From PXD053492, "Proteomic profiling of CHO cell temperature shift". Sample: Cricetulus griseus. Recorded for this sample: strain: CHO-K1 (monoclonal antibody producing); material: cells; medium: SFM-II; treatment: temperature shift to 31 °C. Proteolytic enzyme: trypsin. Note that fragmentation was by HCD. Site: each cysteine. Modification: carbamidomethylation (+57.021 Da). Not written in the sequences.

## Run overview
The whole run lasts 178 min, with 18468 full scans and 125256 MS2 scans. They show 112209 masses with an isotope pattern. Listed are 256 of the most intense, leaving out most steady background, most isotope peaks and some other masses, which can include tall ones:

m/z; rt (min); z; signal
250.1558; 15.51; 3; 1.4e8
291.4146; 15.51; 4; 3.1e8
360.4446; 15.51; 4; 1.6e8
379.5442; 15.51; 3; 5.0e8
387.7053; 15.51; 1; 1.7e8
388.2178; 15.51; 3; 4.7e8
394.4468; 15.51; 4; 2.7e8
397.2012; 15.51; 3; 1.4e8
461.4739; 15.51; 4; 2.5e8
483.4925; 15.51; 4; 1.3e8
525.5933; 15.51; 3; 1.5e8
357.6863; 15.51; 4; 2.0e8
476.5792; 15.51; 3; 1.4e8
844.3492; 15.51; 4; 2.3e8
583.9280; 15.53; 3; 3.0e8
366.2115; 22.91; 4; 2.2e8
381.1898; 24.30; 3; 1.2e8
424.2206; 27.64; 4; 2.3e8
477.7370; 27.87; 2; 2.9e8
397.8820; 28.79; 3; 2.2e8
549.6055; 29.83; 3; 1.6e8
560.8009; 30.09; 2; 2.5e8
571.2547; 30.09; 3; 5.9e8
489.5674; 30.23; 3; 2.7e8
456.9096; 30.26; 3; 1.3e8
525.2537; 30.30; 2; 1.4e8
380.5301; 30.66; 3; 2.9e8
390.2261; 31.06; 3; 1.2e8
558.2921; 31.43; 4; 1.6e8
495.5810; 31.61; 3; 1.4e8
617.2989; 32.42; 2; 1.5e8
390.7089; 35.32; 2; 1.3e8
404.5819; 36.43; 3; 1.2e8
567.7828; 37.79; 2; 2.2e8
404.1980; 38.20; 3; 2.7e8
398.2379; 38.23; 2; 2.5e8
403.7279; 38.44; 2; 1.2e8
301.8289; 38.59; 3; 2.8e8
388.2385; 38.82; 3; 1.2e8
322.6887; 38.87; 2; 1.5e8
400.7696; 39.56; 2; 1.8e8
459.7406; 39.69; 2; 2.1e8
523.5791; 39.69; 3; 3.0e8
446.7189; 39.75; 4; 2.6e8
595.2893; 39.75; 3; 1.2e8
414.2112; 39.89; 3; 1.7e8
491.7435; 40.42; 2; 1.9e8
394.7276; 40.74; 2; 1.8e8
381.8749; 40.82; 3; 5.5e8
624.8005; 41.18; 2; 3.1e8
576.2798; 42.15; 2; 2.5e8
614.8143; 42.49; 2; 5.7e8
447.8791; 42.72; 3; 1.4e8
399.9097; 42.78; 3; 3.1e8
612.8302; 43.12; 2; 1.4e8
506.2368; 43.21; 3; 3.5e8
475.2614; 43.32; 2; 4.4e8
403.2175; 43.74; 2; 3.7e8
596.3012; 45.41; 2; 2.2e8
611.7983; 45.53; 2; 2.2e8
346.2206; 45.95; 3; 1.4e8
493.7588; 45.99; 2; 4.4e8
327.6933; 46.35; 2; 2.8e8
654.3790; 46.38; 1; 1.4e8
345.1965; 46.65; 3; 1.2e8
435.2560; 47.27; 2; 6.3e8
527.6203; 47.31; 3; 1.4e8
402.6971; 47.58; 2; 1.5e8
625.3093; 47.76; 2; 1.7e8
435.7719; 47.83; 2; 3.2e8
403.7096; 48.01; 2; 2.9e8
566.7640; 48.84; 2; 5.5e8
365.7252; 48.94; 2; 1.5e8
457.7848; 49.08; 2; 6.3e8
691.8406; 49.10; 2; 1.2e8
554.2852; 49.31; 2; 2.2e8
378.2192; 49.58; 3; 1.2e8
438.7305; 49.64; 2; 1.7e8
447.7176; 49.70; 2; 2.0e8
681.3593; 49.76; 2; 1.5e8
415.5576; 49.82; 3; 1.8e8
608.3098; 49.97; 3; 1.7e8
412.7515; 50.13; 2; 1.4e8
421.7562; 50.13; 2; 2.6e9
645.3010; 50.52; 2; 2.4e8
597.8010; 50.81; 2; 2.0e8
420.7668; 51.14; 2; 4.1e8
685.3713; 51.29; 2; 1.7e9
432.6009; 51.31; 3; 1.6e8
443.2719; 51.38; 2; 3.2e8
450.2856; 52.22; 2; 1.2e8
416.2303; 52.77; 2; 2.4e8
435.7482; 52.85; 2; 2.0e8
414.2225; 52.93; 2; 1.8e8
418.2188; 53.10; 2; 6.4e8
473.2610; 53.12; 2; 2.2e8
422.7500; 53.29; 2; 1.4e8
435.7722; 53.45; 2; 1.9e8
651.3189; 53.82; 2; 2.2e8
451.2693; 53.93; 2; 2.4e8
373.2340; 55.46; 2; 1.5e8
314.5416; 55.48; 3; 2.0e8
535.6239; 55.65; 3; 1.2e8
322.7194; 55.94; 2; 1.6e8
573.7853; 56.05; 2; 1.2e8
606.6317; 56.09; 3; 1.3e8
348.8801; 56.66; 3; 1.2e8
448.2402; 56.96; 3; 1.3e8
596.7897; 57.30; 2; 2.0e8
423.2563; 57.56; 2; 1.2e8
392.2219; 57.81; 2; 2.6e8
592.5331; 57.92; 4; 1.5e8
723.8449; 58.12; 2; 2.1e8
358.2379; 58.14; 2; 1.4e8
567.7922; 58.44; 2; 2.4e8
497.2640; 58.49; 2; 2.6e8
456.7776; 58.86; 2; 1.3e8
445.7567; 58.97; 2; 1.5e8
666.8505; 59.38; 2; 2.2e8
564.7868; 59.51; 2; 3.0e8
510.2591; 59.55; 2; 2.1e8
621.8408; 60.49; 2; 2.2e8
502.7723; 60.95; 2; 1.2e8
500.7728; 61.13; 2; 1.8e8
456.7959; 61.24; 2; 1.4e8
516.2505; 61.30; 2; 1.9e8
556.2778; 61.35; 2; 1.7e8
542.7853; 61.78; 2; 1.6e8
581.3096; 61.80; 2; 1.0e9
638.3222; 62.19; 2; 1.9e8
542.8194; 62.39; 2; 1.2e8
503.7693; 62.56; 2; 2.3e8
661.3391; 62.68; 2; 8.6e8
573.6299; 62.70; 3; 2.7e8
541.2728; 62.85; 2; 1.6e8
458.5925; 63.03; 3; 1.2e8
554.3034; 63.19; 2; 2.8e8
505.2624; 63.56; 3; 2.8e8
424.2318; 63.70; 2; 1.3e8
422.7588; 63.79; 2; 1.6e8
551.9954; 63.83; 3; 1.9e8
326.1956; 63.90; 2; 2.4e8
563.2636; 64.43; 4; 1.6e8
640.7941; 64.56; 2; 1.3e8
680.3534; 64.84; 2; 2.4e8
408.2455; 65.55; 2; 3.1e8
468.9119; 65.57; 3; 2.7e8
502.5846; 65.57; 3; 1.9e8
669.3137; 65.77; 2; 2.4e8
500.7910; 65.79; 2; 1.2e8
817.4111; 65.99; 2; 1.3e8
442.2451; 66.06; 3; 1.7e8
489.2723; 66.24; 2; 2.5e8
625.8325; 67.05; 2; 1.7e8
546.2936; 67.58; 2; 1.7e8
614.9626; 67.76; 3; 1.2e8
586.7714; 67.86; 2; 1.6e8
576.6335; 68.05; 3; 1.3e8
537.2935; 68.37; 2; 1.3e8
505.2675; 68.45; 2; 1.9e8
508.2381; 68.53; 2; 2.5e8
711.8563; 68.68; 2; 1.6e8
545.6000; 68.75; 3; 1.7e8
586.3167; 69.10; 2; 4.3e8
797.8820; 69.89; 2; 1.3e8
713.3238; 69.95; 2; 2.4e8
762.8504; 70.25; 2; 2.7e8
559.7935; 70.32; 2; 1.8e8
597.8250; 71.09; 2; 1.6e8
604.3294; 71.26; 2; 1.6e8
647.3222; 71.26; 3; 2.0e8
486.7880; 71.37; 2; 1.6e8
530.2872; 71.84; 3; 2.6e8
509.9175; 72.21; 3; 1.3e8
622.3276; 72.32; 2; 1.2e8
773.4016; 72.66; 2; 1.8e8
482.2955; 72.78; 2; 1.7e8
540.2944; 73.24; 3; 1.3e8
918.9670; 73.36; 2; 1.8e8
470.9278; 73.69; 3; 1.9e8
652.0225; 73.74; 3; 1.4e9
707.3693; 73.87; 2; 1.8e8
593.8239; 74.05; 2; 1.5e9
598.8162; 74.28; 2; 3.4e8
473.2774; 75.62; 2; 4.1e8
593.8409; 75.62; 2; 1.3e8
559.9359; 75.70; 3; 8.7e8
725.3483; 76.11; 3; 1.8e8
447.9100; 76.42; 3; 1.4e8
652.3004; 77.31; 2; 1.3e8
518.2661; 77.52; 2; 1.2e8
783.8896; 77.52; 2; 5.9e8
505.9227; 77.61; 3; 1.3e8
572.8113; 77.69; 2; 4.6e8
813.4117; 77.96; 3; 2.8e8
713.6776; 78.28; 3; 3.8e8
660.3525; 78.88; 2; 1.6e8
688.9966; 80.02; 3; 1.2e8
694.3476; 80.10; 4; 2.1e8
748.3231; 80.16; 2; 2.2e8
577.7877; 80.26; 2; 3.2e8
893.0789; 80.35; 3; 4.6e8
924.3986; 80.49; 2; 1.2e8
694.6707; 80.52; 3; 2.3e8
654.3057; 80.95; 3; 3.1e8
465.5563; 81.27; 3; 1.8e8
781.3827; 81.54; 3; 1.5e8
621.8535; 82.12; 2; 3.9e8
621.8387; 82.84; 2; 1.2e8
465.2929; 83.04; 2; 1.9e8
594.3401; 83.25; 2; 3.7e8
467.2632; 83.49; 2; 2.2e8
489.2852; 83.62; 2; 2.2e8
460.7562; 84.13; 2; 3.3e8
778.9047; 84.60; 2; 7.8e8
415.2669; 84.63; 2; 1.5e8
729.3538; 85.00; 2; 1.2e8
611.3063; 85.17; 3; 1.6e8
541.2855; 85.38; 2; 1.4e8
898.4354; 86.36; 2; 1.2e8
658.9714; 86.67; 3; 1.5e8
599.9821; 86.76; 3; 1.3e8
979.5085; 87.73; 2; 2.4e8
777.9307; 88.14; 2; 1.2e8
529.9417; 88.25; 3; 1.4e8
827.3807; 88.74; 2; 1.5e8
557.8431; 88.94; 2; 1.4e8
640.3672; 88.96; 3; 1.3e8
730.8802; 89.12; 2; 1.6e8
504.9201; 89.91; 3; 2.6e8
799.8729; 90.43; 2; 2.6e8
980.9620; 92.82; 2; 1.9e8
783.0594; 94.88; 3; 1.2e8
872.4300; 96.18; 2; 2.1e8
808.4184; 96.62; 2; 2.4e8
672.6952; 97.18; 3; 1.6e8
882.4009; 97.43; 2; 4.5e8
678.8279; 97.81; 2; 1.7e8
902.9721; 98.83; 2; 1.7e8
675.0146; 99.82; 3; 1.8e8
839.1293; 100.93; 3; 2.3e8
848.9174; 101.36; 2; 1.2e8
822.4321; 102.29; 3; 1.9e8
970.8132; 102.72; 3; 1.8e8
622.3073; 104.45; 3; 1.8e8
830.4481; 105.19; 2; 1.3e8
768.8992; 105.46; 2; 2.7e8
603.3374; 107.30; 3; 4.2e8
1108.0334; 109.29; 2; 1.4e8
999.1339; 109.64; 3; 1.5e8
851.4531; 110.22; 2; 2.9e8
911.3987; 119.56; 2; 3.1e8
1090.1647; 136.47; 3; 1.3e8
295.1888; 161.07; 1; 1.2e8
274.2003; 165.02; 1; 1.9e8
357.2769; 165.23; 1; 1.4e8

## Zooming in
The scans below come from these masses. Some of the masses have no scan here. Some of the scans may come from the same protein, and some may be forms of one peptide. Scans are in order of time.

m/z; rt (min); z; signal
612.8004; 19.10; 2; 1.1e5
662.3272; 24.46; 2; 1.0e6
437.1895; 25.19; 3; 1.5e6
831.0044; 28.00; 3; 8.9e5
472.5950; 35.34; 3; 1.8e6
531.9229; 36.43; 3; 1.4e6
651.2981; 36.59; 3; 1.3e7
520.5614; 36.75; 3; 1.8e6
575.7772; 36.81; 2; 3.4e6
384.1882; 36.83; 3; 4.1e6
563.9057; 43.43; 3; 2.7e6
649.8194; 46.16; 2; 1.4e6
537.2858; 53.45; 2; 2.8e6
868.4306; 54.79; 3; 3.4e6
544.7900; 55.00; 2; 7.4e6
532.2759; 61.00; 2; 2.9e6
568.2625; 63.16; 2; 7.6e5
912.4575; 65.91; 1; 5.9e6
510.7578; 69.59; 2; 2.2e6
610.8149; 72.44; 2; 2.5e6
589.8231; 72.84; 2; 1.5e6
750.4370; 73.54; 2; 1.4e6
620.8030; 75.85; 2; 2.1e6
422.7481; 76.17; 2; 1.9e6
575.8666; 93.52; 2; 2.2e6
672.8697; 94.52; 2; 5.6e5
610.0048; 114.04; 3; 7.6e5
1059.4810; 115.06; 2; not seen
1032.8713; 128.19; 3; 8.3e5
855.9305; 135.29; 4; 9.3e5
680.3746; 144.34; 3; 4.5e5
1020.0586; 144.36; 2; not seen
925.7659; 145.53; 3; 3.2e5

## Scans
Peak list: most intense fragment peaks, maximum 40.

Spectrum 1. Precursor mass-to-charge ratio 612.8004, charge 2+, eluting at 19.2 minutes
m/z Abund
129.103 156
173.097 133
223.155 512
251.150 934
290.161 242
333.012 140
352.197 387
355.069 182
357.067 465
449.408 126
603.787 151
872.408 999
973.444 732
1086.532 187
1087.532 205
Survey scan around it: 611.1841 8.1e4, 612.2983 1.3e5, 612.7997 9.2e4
Identified fragments: 872.408: y7, 973.444: y8 +T, 1086.532: y9 +L, 251.150: b2 +HL, 352.197: b3 +T, 223.155: a2, 603.787: prec-NH3++, 1087.532: y9 M+1
Peptide candidates:
  HLTPQQSCPR isolated at M+1 [85%]

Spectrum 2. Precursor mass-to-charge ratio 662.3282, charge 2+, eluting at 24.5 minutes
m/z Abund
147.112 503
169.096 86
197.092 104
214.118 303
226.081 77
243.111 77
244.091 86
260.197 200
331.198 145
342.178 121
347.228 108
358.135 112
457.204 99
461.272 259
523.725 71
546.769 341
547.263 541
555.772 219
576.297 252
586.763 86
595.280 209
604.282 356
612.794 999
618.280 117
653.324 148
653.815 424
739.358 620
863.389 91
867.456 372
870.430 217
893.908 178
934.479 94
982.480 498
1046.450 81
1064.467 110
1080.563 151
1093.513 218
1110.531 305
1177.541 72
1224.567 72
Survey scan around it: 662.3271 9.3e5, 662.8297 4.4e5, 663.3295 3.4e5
Identified fragments: 147.112: y1 +K, 260.197: y2 +L, 347.228: y3 +S, 461.272: y4 +N, 934.479: y7 +WMR, 863.389: b6, 1064.467: b8 +NS, 1177.541: b9 +L, 1046.450: b8-H2O, 523.725: b8-H2O++, 653.324: prec-H2O++, 653.815: prec-NH3++
Peptide candidates:
  FQNWMRNSLK [90%]

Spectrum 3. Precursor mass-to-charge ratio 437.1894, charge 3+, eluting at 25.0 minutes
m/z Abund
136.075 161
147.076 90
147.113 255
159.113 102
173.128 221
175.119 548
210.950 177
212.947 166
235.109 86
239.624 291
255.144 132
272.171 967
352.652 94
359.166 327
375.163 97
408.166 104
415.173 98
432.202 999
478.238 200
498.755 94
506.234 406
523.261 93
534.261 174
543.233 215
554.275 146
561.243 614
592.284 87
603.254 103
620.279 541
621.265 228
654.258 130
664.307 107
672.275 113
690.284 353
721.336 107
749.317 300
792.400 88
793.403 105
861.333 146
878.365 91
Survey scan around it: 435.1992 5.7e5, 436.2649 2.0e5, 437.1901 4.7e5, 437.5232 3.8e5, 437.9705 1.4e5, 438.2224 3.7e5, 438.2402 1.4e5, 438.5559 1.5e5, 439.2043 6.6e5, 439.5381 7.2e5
Identified fragments: 175.119: y1 +R, 272.171: y2 +P, 432.202: y3 +C, 561.243: y4 +E, 690.284: y5 +E, 359.166: b3 +SRD, 506.234: b4 +F, 620.279: b5 +N, 749.317: b6 +E, 375.163: b6++, 878.365: b7 +E, 255.144: y2-NH3, 415.173: y3-NH3, 543.233: y4-H2O, 672.275: y5-H2O, 603.254: b5-NH3, 861.333: b7-NH3, 478.238: a4, 592.284: a5
Peptide candidates:
  SRDFNEECPR [99%]

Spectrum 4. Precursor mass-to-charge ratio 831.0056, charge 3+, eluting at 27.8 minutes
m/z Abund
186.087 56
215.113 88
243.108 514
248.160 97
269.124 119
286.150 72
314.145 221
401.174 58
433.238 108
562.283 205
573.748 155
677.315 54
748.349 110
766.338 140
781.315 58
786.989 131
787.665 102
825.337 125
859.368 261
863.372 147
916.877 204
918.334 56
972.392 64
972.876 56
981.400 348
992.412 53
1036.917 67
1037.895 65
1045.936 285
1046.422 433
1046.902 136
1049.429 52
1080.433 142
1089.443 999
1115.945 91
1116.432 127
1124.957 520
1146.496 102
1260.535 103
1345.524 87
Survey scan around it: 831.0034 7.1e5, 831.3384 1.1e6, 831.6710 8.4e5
Identified fragments: 248.160: y2 +TK, 433.238: y4 +GQ, 562.283: y5 +E, 677.315: y6 +D, 748.349: y7 +A, 863.372: y8 +D, 992.412: y9 +E, 1049.429: y10 +G, 1146.496: y11 +P, 573.748: y11++, 1260.535: y13 +GG, 766.338: y15++ +RN(+0.98), 859.368: y17++ +AD, 916.877: y18++ +D, 981.400: y19++ +E, 1045.936: y20++ +E, 1089.443: y21++ +S, 1124.957: y22++ +A, 243.108: b3 +GGQ, 314.145: b4 +A, 401.174: b5 +S, 1345.524: b14, 972.392: y19-H2O++, 972.876: y19-NH3++, 1036.917: y20-H2O++, 1080.433: y21-H2O++, 1115.945: y22-H2O++, 1116.432: y22-NH3++, 215.113: a3, 286.150: a4, 825.337: prec-NH3+++, 186.087: GQ internal, 269.124: GGPG internal
Peptide candidates:
  GGQASEEDADRN(+0.98)GGPGEDADEGQTK [98%]

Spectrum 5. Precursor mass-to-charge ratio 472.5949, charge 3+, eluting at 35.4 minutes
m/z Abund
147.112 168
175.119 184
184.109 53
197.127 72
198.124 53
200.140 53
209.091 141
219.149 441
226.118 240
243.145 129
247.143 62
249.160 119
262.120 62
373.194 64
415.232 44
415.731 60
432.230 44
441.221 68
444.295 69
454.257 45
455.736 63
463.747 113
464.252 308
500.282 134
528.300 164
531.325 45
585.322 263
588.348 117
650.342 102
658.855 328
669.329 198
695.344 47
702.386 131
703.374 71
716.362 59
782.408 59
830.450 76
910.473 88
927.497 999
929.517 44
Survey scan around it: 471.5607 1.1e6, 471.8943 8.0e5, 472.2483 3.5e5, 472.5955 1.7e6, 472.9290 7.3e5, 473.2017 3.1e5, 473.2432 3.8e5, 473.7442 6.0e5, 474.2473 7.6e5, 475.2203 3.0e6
Identified fragments: 175.119: y1 +R, 444.295: y4 +GIV, 531.325: y5 +S, 588.348: y6 +G, 702.386: y7 +N, 830.450: y8 +Q, 415.731: y8++, 927.497: y9 +P, 464.252: y9++, 528.300: y10++ +K, 585.322: y11++ +N, 658.855: y12++ +F, 247.143: b2 +VF, 910.473: y9-NH3, 455.736: y9-NH3++, 650.342: y12-NH3++, 219.149: a2, 198.124: PQ-CO internal, 226.118: PQ internal, 243.145: NK internal, 262.120: FN internal
Peptide candidates:
  VFNKPQNGSGIVR [99%]

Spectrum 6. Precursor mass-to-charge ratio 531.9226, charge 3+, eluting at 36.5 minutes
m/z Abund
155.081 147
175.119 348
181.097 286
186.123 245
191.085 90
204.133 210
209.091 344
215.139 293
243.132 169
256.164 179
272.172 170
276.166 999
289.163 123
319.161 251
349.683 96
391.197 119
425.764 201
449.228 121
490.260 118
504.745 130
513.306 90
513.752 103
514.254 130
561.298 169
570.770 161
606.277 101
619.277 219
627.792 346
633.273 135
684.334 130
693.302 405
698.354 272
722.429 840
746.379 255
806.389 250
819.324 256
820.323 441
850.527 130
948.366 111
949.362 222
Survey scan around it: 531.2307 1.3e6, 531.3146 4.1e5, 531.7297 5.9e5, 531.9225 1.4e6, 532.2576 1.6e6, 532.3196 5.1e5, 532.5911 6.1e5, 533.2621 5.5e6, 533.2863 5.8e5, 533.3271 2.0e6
Identified fragments: 175.119: y1 +R, 276.166: y2 +T, 391.197: y3 +D, 490.260: y4 +V, 561.298: y5 +A, 698.354: y6 +H, 349.683: y6++, 449.228: y8++ +AQ, 513.752: y9++ +E, 570.770: y10++ +N, 627.792: y11++ +N, 684.334: y12++ +I, 504.745: y9-H2O++, 619.277: y11-NH3++, 209.091: b2-H2O, 514.254: y9++ M+1
Peptide candidates:
  EPINNEAQHAVDTR [99%]

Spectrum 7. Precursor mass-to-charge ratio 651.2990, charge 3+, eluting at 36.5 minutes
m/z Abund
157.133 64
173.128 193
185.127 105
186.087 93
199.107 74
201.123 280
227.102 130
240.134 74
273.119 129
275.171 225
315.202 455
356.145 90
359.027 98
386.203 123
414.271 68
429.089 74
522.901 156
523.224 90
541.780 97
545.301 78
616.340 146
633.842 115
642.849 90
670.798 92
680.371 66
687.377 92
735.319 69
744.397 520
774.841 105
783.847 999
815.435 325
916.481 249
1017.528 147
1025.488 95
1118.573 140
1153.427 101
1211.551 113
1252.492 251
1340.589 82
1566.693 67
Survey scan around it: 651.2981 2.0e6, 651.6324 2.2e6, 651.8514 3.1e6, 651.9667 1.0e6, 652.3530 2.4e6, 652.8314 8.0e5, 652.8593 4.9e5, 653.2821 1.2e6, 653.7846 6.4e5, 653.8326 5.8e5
Identified fragments: 315.202: y3 +PAK, 414.271: y4 +V, 680.371: y6 +HE, 1025.488: y9 +TED, 1211.551: y11 +GE, 1340.589: y12 +E, 670.798: y12++, 735.319: y13++ +E, 1566.693: y14 +P, 783.847: y14++, 201.123: b2 +LS, 386.203: b4 +GQ, 774.841: y14-H2O++, 240.134: b3-H2O, 173.128: a2, 186.087: GQ internal, 199.107: PE-CO internal, 227.102: PE internal, 273.119: SGQ internal, 356.145: PEE internal
Peptide candidates:
  LSGQPEEGETEDHEVPAK [99%]
Probably co-isolated: IATTTAGAATATPR (2+), giving 185.127: b2, 545.301: y5, 616.340: y6, 687.377: y7, 744.397: y8, 815.435: y9, 916.481: y10, 1017.528: y11, 1118.573: y12

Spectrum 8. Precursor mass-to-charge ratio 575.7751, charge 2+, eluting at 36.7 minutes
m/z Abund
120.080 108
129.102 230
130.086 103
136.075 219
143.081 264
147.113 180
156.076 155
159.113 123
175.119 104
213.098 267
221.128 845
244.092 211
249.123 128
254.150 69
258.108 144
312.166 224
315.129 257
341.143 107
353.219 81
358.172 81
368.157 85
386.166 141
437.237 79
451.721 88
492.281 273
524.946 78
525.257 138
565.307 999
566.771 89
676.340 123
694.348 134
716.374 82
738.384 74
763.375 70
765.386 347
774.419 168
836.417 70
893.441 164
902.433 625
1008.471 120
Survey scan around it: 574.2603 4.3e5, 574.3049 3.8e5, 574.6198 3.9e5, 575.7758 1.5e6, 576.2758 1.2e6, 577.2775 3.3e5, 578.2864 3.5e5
Identified fragments: 147.113: y1 +K, 492.281: y4 +PFT, 716.374: y6 +SH, 902.433: y8 +GE, 451.721: y8++, 525.257: y9++ +F, 249.123: b2 +TF, 129.102: y1-H2O, 130.086: y1-NH3, 221.128: a2, 566.771: prec-H2O++, 120.080: F immonium
Peptide candidates:
  TFGESHPFTK [99%]

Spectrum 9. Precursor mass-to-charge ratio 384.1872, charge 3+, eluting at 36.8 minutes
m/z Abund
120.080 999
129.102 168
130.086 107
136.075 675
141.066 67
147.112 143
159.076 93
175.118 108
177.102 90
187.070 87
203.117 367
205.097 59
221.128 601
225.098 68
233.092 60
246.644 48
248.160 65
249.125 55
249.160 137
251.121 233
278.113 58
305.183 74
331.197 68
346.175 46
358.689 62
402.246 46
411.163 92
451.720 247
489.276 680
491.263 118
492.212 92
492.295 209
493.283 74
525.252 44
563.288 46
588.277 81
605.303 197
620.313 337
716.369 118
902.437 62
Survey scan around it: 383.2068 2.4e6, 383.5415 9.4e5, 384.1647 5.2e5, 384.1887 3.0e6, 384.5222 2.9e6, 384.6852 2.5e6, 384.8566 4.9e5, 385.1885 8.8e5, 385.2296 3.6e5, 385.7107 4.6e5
Same neutral mass as scan 8, at another charge and at about the same time. Recurring here: scan 8's b2, y1, y6, y8, y8++ and y9++.
Identified fragments: 147.112: y1 +K, 248.160: y2 +T, 246.644: y4++ +PF, 716.369: y6 +SH, 358.689: y6++, 902.437: y8 +GE, 451.720: y8++, 525.252: y9++ +F, 249.125: b2 +TF, 129.102: y1-H2O, 130.086: y1-NH3, 221.128: a2, 346.175: PFT internal, 411.163: GESH internal, 120.080: F immonium
Peptide candidates:
  TFGESHPFTK [99%]

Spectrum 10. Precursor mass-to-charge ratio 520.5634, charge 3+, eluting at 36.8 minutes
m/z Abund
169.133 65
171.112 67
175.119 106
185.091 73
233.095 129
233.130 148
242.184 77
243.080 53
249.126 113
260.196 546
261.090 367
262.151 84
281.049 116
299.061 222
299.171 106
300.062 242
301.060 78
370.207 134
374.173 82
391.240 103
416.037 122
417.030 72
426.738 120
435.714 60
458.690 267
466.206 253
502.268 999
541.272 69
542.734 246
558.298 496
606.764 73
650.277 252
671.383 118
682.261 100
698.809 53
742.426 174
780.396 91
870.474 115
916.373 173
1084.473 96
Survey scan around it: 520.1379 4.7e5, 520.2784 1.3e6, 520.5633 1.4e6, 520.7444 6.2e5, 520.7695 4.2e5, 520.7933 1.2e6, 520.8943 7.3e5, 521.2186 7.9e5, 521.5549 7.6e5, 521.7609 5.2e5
Identified fragments: 175.119: y1 +R, 262.151: y2 +S, 682.261: y5 +CEM, 916.373: y7 +PH, 458.690: y7++, 1084.473: y9 +PA, 542.734: y9++, 606.764: y11++ +GA, 650.277: y12++ +S, 698.809: y13++ +P, 466.206: y13+++, 233.130: a2
Peptide candidates:
  YPSGAPAPHCEMSR [99%]

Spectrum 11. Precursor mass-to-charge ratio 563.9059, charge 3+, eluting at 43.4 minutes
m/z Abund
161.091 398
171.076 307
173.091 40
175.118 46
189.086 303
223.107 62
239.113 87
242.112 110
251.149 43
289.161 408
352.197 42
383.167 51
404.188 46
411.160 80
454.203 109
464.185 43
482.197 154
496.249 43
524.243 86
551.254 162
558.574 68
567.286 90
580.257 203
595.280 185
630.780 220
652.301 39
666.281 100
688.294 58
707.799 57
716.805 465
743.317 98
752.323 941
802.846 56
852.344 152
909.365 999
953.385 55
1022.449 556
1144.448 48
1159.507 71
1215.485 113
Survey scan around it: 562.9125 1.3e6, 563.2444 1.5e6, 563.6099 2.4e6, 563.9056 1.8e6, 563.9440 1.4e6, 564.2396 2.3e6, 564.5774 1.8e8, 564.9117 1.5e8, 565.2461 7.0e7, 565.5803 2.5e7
Identified fragments: nothing assigned
Peptide candidates: unidentified

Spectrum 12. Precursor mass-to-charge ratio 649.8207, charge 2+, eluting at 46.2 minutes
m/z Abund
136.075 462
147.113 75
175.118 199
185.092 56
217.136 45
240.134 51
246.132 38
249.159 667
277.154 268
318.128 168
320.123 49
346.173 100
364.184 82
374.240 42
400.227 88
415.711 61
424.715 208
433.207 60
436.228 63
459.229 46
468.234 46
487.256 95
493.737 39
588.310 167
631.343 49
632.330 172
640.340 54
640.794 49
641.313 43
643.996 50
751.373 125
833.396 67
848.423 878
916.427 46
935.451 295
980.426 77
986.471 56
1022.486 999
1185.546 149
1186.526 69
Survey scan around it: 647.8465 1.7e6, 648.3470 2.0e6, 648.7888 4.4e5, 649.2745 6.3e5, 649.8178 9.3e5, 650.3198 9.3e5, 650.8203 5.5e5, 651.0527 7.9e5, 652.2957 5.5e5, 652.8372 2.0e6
Identified fragments: 175.118: y1 +R, 400.227: y3 +PQ, 487.256: y4 +S, 588.310: y5 +T, 751.373: y6 +Y, 848.423: y7 +P, 424.715: y7++, 935.451: y8 +S, 468.234: y8++, 1022.486: y9 +S, 1185.546: y10 +Y, 277.154: b2 +IY, 364.184: b3 +S, 415.711: y7-H2O++, 459.229: y8-H2O++, 346.173: b3-H2O, 433.207: b4-H2O, 249.159: a2, 641.313: prec-NH3++, 185.092: SP internal, 136.075: Y immonium
Peptide candidates:
  IYSSPYTSPQR [99%]

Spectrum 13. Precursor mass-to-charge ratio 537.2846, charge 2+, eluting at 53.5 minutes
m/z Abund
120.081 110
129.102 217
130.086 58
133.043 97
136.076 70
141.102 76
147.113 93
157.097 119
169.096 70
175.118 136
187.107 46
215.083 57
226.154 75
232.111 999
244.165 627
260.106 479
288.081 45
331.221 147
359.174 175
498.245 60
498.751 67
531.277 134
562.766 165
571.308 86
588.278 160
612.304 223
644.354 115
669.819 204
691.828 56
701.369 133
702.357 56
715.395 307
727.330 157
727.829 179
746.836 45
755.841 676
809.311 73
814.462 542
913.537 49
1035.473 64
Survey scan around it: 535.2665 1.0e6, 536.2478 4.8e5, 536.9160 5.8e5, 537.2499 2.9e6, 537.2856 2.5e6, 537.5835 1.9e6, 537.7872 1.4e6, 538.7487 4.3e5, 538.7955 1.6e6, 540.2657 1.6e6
Identified fragments: 147.113: y1 +K, 244.165: y2 +P, 531.277: y5 +ATD, 644.354: y6 +L, 814.462: y8 +VA, 913.537: y9 +V, 260.106: b2 +CV, 359.174: b3 +V, 129.102: y1-H2O, 130.086: y1-NH3, 226.154: y2-H2O, 133.043: a1, 232.111: a2
Peptide candidates:
  CVVALATDPK [99%]

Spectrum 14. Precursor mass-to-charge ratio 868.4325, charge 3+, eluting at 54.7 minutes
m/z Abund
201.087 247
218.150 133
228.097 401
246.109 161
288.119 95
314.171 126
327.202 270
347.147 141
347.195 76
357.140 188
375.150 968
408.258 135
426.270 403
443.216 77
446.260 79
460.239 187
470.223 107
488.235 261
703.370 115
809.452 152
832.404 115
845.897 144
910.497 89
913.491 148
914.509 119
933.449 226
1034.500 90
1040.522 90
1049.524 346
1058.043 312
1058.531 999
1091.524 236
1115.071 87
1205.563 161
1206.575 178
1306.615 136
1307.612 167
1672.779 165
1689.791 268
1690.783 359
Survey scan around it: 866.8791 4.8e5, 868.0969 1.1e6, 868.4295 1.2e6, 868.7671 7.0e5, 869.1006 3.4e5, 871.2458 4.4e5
Identified fragments: 218.150: y2 +AK, 347.195: y3 +E, 446.260: y4 +V, 703.370: y6 +EQ, 832.404: y7 +E, 933.449: y8 +T, 1034.500: y9 +T, 1091.524: y10 +G, 1205.563: y11 +N, 1306.615: y12 +T, 1690.783: y16, 845.897: y16++, 1058.531: y20++, 1115.071: y21++ +I, 246.109: b3 +SSA, 375.150: b4 +E, 488.235: b5 +I, 913.491: b9, 1672.779: y16-H2O, 1049.524: y20-H2O++, 1206.575: y23-NH3++, 228.097: b3-H2O, 357.140: b4-H2O, 470.223: b5-H2O, 460.239: a5, 201.087: AE internal, 288.119: SAE internal, 314.171: AEI internal, 327.202: PTK internal, 426.270: PTKV internal, 1307.612: y12 M+1
Peptide candidates:
  SSAEIPTKVPSAQ(+0.98)TNGTTEEQVEAK [55%]
  SSAEIPTKVPSAQTNGTTEEQVEAK isolated at M+1 [20%]
  SSAEIPTKVPSAQTN(+0.98)GTTEEQVEAK [5%]

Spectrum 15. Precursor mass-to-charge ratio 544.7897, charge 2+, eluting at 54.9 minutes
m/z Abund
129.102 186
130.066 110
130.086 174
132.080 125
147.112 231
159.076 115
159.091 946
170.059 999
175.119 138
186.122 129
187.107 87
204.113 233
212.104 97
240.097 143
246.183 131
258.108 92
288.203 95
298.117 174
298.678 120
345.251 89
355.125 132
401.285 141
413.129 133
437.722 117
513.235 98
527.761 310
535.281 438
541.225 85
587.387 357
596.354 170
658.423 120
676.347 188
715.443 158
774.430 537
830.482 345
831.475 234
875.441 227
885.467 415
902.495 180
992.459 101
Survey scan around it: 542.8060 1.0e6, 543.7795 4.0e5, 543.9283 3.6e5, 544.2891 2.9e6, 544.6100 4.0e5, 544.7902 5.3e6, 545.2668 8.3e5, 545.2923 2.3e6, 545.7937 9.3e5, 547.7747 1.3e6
Identified fragments: 147.112: y1 +K, 246.183: y2 +V, 345.251: y3 +V, 774.430: y7, 902.495: y8 +Q, 129.102: y1-H2O, 130.086: y1-NH3, 885.467: y8-NH3, 298.117: b2-NH3, 159.091: W immonium
Peptide candidates:
  WQSNDIVVK [99%]

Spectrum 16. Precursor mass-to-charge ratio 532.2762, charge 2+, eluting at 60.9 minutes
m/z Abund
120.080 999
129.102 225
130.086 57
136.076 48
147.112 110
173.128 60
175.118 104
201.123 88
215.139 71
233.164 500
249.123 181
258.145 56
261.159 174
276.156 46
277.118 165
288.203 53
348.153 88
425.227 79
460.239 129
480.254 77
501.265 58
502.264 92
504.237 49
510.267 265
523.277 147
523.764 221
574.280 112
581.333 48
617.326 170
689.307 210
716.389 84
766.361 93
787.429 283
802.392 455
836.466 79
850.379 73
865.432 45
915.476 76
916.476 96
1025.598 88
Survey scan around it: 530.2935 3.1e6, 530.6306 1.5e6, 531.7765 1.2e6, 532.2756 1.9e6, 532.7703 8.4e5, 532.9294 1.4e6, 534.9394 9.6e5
Identified fragments: 175.118: y1 +R, 504.237: y4 +EEA, 617.326: y5 +L, 716.389: y6 +V, 787.429: y7 +A, 916.476: y8 +E, 277.118: b2 +FE, 348.153: b3 +A, 249.123: a2, 523.277: prec-H2O++, 523.764: prec-NH3++, 120.080: F immonium
Peptide candidates:
  FEAVLEEAR [90%]
Probably co-isolated: FLIDNPSEK (2+), giving 147.112: y1, 261.159: b2, 276.156: y2, 460.239: y4, 574.280: y5, 689.307: y6, 802.392: y7, 915.476: y8

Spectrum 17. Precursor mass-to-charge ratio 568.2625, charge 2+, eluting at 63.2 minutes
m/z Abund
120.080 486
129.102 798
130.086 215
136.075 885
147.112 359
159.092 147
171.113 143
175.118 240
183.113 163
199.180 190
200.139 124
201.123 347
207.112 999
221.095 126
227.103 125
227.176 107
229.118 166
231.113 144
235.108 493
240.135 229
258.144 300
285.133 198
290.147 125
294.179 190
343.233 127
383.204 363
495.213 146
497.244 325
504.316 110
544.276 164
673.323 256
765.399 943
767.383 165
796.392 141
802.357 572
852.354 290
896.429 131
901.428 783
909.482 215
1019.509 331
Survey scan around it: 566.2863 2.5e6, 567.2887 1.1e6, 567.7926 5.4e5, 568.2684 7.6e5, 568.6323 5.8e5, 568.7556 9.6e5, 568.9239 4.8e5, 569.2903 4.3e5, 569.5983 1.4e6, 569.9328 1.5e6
Identified fragments: 147.112: y1 +K, 544.276: y4 +FSY, 673.323: y5 +E, 802.357: y6 +E, 901.428: y7 +V, 235.108: b2 +AY, 129.102: y1-H2O, 130.086: y1-NH3, 207.112: a2, 201.123: VE-CO internal, 229.118: VE internal, 120.080: F immonium, 136.075: Y immonium
Peptide candidates:
  AYVEEFSYK [90%]

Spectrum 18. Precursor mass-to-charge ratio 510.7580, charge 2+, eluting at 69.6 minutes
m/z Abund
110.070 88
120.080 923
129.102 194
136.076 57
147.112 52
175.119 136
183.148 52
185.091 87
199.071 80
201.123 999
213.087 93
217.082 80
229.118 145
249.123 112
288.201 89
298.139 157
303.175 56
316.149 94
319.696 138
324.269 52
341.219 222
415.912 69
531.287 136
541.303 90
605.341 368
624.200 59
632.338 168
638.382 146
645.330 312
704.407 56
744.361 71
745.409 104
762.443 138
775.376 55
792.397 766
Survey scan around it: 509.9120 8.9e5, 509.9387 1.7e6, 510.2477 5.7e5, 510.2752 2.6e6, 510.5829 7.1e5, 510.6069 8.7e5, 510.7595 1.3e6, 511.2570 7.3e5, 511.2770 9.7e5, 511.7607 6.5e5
Identified fragments: 175.119: y1 +R, 288.201: y2 +I, 531.287: y4 +NE, 645.330: y5 +N, 792.397: y6 +F, 229.118: b2 +DI, 775.376: y6-NH3, 201.123: a2, 120.080: F immonium
Peptide candidates:
  DIFNNEIR [99%]

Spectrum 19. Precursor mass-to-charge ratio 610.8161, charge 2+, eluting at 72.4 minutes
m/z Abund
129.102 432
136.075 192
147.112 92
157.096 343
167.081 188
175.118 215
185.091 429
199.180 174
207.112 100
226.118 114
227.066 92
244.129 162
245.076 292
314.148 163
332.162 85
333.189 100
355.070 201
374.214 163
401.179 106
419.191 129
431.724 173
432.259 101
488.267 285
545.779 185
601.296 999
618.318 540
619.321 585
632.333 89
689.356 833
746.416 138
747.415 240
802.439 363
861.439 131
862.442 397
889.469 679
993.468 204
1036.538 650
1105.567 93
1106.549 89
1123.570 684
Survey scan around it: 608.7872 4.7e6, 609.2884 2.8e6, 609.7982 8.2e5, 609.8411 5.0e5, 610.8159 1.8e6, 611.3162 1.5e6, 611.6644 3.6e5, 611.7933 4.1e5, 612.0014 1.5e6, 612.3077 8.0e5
Identified fragments: 175.118: y1 +R, 632.333: y5, 689.356: y6 +G, 802.439: y7 +L, 889.469: y8 +S, 1036.538: y9 +F, 1123.570: y10 +S, 185.091: b2 +PS, 332.162: b3 +F, 419.191: b4 +S, 1105.567: y10-H2O, 1106.549: y10-NH3, 167.081: b2-H2O, 314.148: b3-H2O, 401.179: b4-H2O, 157.096: a2
Peptide candidates:
  PSFSLGNETLR [99%]

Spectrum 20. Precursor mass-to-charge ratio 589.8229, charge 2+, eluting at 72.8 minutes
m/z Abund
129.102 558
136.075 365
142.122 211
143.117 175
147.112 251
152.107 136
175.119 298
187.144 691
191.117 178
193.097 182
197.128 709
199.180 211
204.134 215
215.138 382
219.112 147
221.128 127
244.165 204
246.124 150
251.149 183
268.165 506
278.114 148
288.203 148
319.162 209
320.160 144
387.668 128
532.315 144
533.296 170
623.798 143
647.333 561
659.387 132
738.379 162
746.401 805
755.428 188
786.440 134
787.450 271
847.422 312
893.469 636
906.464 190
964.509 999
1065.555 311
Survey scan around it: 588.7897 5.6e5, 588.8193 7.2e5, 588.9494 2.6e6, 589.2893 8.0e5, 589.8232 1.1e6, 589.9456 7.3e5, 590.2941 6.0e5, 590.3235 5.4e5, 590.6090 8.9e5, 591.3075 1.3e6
Identified fragments: 147.112: y1 +K, 204.134: y2 +G, 319.162: y3 +N(+0.98), 533.296: y5 +TL, 647.333: y6 +N, 746.401: y7 +V, 893.469: y8 +F, 964.509: y9 +A, 1065.555: y10 +T, 215.138: b2 +LT, 532.315: b5 +AFV, 129.102: y1-H2O, 197.128: b2-H2O, 268.165: b3-H2O, 187.144: a2, 191.117: AF-CO internal, 219.112: AF internal, 320.160: TAF internal
Peptide candidates:
  LTAFVNTLN(+0.98)GK [98%]

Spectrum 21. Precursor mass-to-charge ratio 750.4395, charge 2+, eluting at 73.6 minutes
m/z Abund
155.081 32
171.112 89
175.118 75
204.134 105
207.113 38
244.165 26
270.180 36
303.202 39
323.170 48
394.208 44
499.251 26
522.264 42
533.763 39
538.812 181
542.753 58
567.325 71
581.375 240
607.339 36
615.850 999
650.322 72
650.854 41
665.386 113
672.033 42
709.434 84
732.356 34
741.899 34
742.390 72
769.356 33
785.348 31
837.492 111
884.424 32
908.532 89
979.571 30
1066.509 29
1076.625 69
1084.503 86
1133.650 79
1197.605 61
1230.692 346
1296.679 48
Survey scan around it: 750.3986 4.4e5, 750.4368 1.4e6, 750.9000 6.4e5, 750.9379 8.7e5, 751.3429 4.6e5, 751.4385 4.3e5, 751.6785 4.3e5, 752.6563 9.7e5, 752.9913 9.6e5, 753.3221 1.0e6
Identified fragments: 175.118: y1 +R, 581.375: y5, 709.434: y6 +Q, 837.492: y7 +Q, 908.532: y8 +A, 979.571: y9 +A, 1076.625: y10 +P, 538.812: y10++, 1133.650: y11 +G, 567.325: y11++, 1230.692: y12 +P, 615.850: y12++, 665.386: y13++ +V, 171.112: b2 +GI, 270.180: b3 +V, 607.339: y12-NH3++, 155.081: PG internal, 323.170: QPP internal, 394.208: PGPAA internal, 522.264: PGPAAQ internal
Peptide candidates:
  GIVPGPAAQQPPVIR [99%]

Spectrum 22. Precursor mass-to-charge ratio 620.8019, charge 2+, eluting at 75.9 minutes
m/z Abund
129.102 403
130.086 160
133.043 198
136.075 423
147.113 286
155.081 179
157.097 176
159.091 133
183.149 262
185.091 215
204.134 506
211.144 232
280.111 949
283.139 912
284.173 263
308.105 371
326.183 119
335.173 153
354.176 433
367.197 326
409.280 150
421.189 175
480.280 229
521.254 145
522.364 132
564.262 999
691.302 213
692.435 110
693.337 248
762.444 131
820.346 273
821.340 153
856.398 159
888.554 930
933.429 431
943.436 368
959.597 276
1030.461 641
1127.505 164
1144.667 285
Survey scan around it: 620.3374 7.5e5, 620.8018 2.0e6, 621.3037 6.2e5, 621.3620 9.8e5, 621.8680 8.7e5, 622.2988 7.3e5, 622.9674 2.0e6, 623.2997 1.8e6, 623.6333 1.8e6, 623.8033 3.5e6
Identified fragments: 147.113: y1 +K, 204.134: y2 +G, 335.173: y3 +M, 521.254: y4 +W, 693.337: y6 +AT, 856.398: y7 +Y, 943.436: y8 +S, 1030.461: y9 +S, 1127.505: y10 +P, 564.262: y10++, 211.144: b2 +LP, 129.102: y1-H2O, 130.086: y1-NH3, 367.197: b4-H2O, 183.149: a2, 157.097: PS-CO internal, 185.091: PS internal, 136.075: Y immonium, 159.091: W immonium
Peptide candidates:
  LPSSYATWMGK [99%]

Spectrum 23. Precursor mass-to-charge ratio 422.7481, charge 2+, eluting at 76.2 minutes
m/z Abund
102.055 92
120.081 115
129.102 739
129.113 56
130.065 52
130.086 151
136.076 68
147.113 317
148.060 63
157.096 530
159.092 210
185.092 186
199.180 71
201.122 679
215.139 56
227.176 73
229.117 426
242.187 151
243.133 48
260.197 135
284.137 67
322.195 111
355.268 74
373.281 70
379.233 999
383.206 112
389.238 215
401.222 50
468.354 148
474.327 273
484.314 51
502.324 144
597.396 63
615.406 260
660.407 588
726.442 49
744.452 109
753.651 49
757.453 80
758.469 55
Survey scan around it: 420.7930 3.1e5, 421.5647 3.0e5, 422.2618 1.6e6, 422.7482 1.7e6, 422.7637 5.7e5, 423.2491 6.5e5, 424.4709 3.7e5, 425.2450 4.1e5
Identified fragments: 147.113: y1 +K, 260.197: y2 +L, 373.281: y3 +L, 474.327: y4 +T, 660.407: y5 +W, 757.453: y6 +P, 379.233: y6++, 185.092: b2 +SP, 129.102: y1-H2O, 130.086: y1-NH3, 242.187: y2-H2O, 355.268: y3-H2O, 322.195: y5-NH3++, 157.096: a2, 199.180: LL-CO internal, 215.139: TL internal, 227.176: LL internal, 284.137: PW internal, 159.092: W immonium
Peptide candidates:
  SPWTLLK [99%]

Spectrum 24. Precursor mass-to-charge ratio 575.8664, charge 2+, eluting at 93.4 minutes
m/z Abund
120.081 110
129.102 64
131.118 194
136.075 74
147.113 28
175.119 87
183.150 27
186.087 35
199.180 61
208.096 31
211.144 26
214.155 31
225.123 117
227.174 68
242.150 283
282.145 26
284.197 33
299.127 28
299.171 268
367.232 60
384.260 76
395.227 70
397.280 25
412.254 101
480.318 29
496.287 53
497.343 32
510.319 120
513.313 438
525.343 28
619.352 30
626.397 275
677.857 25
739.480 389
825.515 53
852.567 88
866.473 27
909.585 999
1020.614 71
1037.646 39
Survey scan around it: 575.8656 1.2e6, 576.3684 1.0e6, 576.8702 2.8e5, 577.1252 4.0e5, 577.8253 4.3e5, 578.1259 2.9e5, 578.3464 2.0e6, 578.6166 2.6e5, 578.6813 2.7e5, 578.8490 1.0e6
Identified fragments: 175.119: y1 +R, 513.313: y4 +PLQ, 626.397: y5 +L, 739.480: y6 +L, 852.567: y7 +L, 909.585: y8 +G, 1037.646: y9 +Q, 242.150: b2 +IQ, 299.171: b3 +G, 412.254: b4 +L, 525.343: b5 +L, 496.287: y4-NH3, 1020.614: y9-NH3, 225.123: b2-NH3, 282.145: b3-NH3, 395.227: b4-NH3, 214.155: a2, 384.260: a4, 497.343: a5, 183.150: LP-CO internal, 186.087: QG internal, 199.180: LL-CO internal, 211.144: LP internal, 227.174: LL internal, 284.197: GLL internal, 397.280: GLLL internal
Peptide candidates:
  IQGLLLPLQR [99%]

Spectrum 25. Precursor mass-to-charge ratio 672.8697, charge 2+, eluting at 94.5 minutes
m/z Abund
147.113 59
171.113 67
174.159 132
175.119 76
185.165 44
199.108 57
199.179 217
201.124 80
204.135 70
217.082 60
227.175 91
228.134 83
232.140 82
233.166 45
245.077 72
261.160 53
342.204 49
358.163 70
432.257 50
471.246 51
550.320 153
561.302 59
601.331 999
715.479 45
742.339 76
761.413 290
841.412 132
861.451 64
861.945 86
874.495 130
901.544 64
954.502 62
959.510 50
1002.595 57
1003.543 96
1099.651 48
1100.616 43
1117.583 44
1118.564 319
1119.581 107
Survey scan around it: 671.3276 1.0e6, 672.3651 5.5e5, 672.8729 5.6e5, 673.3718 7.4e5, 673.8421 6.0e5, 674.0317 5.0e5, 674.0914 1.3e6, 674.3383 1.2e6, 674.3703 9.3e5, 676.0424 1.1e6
Identified fragments: 175.119: y1 +R, 432.257: y4 +GVT, 561.302: y5 +E, 761.413: y7 +SL, 874.495: y8 +L, 1003.543: y9 +E, 1118.564: y10 +D, 227.175: b2 +LL, 342.204: b3 +D, 471.246: b4 +E, 199.179: a2, 358.163: LDE internal
Peptide candidates:
  LLDELSLEGVTR [99%]

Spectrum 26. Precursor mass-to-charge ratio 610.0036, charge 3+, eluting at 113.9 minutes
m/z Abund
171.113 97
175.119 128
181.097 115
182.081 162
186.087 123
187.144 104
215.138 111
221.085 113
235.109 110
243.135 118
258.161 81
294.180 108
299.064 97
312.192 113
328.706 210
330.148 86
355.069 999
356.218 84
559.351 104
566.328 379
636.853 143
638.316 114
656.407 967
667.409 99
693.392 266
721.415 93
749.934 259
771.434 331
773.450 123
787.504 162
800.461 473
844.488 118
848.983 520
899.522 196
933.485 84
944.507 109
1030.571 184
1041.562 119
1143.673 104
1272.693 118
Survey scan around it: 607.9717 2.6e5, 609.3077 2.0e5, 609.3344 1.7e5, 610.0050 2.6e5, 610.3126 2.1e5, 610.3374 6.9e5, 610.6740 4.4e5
Identified fragments: nothing assigned
Peptide candidates: not identified

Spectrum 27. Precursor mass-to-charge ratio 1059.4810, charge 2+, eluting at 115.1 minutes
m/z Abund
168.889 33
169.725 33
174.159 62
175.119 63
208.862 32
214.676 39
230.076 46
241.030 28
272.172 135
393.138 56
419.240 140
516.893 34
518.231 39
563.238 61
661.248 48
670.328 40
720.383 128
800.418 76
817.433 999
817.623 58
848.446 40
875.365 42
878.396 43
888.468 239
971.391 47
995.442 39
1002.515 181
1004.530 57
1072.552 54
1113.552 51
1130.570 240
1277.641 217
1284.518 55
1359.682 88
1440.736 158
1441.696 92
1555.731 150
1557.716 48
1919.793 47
Identified fragments: 175.119: y1 +R, 272.172: y2 +P, 419.240: y3 +F, 720.383: y6 +PGF, 817.433: y7 +P, 888.468: y8 +A, 1002.515: y9 +N, 1130.570: y10 +Q, 1277.641: y11 +F, 1555.731: y13 +DY, 1113.552: y10-NH3, 661.248: b6-NH3, 1284.518: b11-NH3, 230.076: DN internal, 393.138: DNY internal
Peptide candidates:
  GLDNYDYFQNAPPGFFPR [99%]

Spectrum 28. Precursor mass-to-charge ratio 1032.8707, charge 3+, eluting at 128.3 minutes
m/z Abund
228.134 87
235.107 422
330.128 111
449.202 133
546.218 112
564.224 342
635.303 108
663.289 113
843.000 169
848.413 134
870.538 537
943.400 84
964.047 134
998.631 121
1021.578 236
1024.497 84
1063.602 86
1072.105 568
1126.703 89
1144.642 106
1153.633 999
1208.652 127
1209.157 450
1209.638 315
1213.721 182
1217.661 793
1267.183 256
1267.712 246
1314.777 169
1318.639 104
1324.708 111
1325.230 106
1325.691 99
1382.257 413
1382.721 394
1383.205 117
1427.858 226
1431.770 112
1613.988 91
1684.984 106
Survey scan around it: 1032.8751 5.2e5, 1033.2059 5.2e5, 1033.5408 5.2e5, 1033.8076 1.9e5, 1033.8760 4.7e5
Identified fragments: 870.538: y8, 998.631: y9 +K, 1126.703: y10 +Q, 1213.721: y11 +S, 1314.777: y12 +T, 1427.858: y13 +L, 1684.984: y16 +ASV, 843.000: y16++, 964.047: y18++ +EI, 1021.578: y19++ +D, 1072.105: y20++ +T, 1153.633: y21++ +Y, 1217.661: y22++ +Q, 1267.183: y23++ +V, 1324.708: y24++ +D, 1431.770: y26++ +VD, 235.107: b2 +YA, 449.202: b4 +VD, 564.224: b5 +D, 663.289: b6 +V, 1063.602: y20-NH3++, 1144.642: y21-H2O++, 1208.652: y22-H2O++, 1209.157: y22-NH3++, 546.218: b5-H2O, 635.303: a6, 228.134: VQ internal, 330.128: VDD internal
Peptide candidates:
  YAVDDVQYTDEIASVLTSQKPSALLTLR [99%]

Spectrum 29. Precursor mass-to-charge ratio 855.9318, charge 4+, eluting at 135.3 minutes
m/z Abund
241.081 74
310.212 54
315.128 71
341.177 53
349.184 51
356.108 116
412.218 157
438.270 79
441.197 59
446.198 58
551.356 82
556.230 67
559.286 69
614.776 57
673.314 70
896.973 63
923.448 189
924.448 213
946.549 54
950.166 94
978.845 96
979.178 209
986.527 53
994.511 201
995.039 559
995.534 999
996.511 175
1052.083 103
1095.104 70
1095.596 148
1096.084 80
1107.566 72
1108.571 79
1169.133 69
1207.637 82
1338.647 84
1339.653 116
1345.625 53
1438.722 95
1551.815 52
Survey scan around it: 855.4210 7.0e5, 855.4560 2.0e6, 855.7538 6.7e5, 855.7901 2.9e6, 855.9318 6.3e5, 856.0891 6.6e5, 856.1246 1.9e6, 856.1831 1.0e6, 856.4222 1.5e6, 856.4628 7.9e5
Identified fragments: 978.845: y26+++, 241.081: b2-H2O, 356.108: b3-H2O, 556.230: b5-H2O, 979.178: y26+++ M+1
Peptide candidates:
  EEDLSSFSISDLKDLSSHQLNEFLAQVLQK [60%]

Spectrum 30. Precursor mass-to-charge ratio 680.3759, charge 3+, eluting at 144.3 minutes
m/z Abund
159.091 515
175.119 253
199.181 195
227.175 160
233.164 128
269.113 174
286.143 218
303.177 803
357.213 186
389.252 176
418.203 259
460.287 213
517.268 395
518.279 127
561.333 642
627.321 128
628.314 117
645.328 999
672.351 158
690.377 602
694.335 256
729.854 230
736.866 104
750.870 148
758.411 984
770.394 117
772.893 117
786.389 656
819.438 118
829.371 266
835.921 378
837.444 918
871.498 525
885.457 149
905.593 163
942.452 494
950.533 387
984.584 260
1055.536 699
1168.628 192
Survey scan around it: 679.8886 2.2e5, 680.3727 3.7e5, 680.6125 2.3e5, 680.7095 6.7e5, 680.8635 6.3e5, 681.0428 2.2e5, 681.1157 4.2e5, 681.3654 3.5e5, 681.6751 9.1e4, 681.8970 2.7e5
Identified fragments: 175.119: y1 +R, 303.177: y2 +Q, 418.203: y3 +D, 517.268: y4 +V, 645.328: y5 +Q, 758.411: y6 +L, 871.498: y7 +L, 984.584: y8 +L, 286.143: b3 +LGD, 829.371: b7, 942.452: b8 +L, 1055.536: b9 +L, 1168.628: b10 +L, 627.321: y5-H2O, 628.314: y5-NH3, 819.438: y13-NH3++, 199.181: LL-CO internal, 227.175: LL internal, 159.091: W immonium
Peptide candidates:
  LGDVWEELLLLLQVDQR [99%]
Probably co-isolated: VKEDEDDKTVLDLAVVLFETATLR (4+), giving 357.213: b3, 389.252: y3, 460.287: y4, 561.333: y5, 690.377: y6, 837.444: y7, 950.533: y8

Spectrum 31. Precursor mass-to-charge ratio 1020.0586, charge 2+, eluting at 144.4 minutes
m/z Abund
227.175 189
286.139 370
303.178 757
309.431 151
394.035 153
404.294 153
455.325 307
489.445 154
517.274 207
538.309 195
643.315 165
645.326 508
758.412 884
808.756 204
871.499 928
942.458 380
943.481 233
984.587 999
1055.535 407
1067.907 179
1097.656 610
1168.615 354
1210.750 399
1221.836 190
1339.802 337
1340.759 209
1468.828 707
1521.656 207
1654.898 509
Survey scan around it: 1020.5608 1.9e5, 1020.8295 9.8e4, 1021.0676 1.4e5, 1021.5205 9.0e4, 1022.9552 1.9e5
Same neutral mass as scan 30, in a different charge state and at about the same time. The peaks in common include scan 30's b9, b10, y2, y4, y5, y6, y7 and y8.
Identified fragments: 303.178: y2 +QR, 517.274: y4 +VD, 645.326: y5 +Q, 758.412: y6 +L, 871.499: y7 +L, 984.587: y8 +L, 1097.656: y9 +L, 1210.750: y10 +L, 1339.802: y11 +E, 1468.828: y12 +E, 1654.898: y13 +W, 286.139: b3 +LGD, 942.458: b8, 1055.535: b9 +L, 1168.615: b10 +L, 227.175: LL internal
Peptide candidates:
  LGDVWEELLLLLQVDQR [99%]

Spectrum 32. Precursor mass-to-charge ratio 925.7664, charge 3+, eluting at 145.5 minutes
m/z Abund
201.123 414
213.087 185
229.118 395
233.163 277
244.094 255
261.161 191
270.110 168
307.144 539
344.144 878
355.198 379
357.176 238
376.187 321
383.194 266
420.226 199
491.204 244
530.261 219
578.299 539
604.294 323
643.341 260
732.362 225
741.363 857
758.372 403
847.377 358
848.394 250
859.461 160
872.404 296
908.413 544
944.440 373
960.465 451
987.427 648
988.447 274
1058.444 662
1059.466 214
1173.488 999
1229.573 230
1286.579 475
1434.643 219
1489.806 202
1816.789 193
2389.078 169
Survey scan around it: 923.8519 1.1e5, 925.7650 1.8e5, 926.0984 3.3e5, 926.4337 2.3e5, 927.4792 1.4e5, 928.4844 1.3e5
Identified fragments: 307.144: y2 +CK, 420.226: y3 +L, 578.299: y5 +SA, 741.363: y6 +Y, 872.404: y7 +M, 987.427: y8 +D, 1058.444: y9 +A, 1173.488: y10 +D, 1286.579: y11 +L, 908.413: y16++, 229.118: b2 +DL, 344.144: b3 +D, 491.204: b4 +F, 604.294: b5 +L, 732.362: b6 +Q, 847.377: b7 +D, 960.465: b8 +I, 1229.573: b11 +PDG, 201.123: a2, 213.087: PD internal, 233.163: FL-CO internal, 244.094: QD internal, 261.161: FL internal, 270.110: PDG internal, 357.176: LQD internal, 376.187: LDF internal, 383.194: IPDG internal, 530.261: PDGLF internal, 643.341: PDGLFL internal
Peptide candidates:
  DLDFLQDIPDGLFLDADMYSALCK [99%]

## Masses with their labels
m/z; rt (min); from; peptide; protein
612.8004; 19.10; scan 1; HLTPQQSCPR isolated at M+1; Tapasin (G3I6W3)
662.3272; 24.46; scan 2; FQNWMRNSLK; Lyar
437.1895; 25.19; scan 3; SRDFNEECPR; ilk
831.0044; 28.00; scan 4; GGQASEEDADRN(+0.98)GGPGEDADEGQTK; Lyar
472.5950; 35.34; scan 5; VFNKPQNGSGIVR; Mlkl
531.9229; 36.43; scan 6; EPINNEAQHAVDTR; 26S proteasome non-ATPase regulatory subunit 4 (A0A2Z6LPQ5)
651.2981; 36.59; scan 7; LSGQPEEGETEDHEVPAK; Lyar
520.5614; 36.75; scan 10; YPSGAPAPHCEMSR; Tapasin (G3I6W3)
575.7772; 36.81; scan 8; TFGESHPFTK; Lta4h
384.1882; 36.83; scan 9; TFGESHPFTK; Lta4h
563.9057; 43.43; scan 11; unassigned; -
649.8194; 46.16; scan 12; IYSSPYTSPQR; Mlkl
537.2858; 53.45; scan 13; CVVALATDPK; Dhrs1
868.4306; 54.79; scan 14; SSAEIPTKVPSAQ(+0.98)TNGTTEEQVEAK (modification uncertain); Lyar
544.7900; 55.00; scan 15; WQSNDIVVK; ilk
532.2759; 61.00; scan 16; FEAVLEEAR; Mlkl
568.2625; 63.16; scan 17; AYVEEFSYK; Lta4h
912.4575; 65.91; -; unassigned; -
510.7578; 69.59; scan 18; DIFNNEIR; Mlkl
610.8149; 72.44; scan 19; PSFSLGNETLR; Pepd
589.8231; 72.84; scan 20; LTAFVNTLN(+0.98)GK; 26S proteasome non-ATPase regulatory subunit 4 (A0A2Z6LPQ5)
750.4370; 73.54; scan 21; GIVPGPAAQQPPVIR; Tpcn1
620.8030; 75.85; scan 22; LPSSYATWMGK; Pepd
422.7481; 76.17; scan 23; SPWTLLK; Mlkl
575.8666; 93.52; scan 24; IQGLLLPLQR; Mlkl
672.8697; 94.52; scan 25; LLDELSLEGVTR; Sirt2
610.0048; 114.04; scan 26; unassigned; -
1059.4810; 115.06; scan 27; GLDNYDYFQNAPPGFFPR; Apoo
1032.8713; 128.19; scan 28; YAVDDVQYTDEIASVLTSQKPSALLTLR; Pepd
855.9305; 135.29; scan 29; EEDLSSFSISDLKDLSSHQLNEFLAQVLQK (uncertain); Lta4h, if the peptide is right
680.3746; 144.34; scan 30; LGDVWEELLLLLQVDQR; Mlkl
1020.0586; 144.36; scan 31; LGDVWEELLLLLQVDQR; Mlkl
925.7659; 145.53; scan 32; DLDFLQDIPDGLFLDADMYSALCK; 26S proteasome non-ATPase regulatory subunit 4 (A0A2Z6LPQ5)

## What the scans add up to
- Scans 1 and 10: 2 peptides of Tapasin (I79_019241, G3I6W3). These scans cover residues 82-95 and 108-117 of its 483 residues.
- Scans 2, 4, 7 and 14: 4 peptides of Cell growth-regulating nucleolar protein (Lyar, G3GWE6). These scans cover residues 114-123, 156-180, 243-267 and 292-309 of its 382 residues.
- Scans 3 and 15: 2 peptides of Scaffold protein ILK (ilk, C0SSX9). These scans cover residues 212-220 and 232-241 of its 452 residues.
- Scans 5, 12, 16, 18, 23, 24, 30 and 31: 7 peptides of Mixed lineage kinase domain-like (Mlkl, G3I373). These scans cover residues 35-44, 64-72, 104-120, 193-199, 220-240 and 359-369 of its 484 residues.
- Scans 6, 20 and 32: 3 peptides of 26S proteasome non-ATPase regulatory subunit 4 (H671_1g1430, A0A2Z6LPQ5). These scans cover residues 268-291, 323-336 and 727-737 of its 954 residues.
- Scans 8, 9 and 17: 2 peptides of Leukotriene A(4) hydrolase (Lta4h, A0A3L7IHY9). These scans cover residues 356-365 and 410-418 of its 611 residues. Scan 29 may belong here too.
- Scans 19, 22 and 28: 3 peptides of Xaa-Pro dipeptidase (Pepd, A0A9J7GL37). These scans cover residues 11-21, 104-114 and 125-152 of its 501 residues.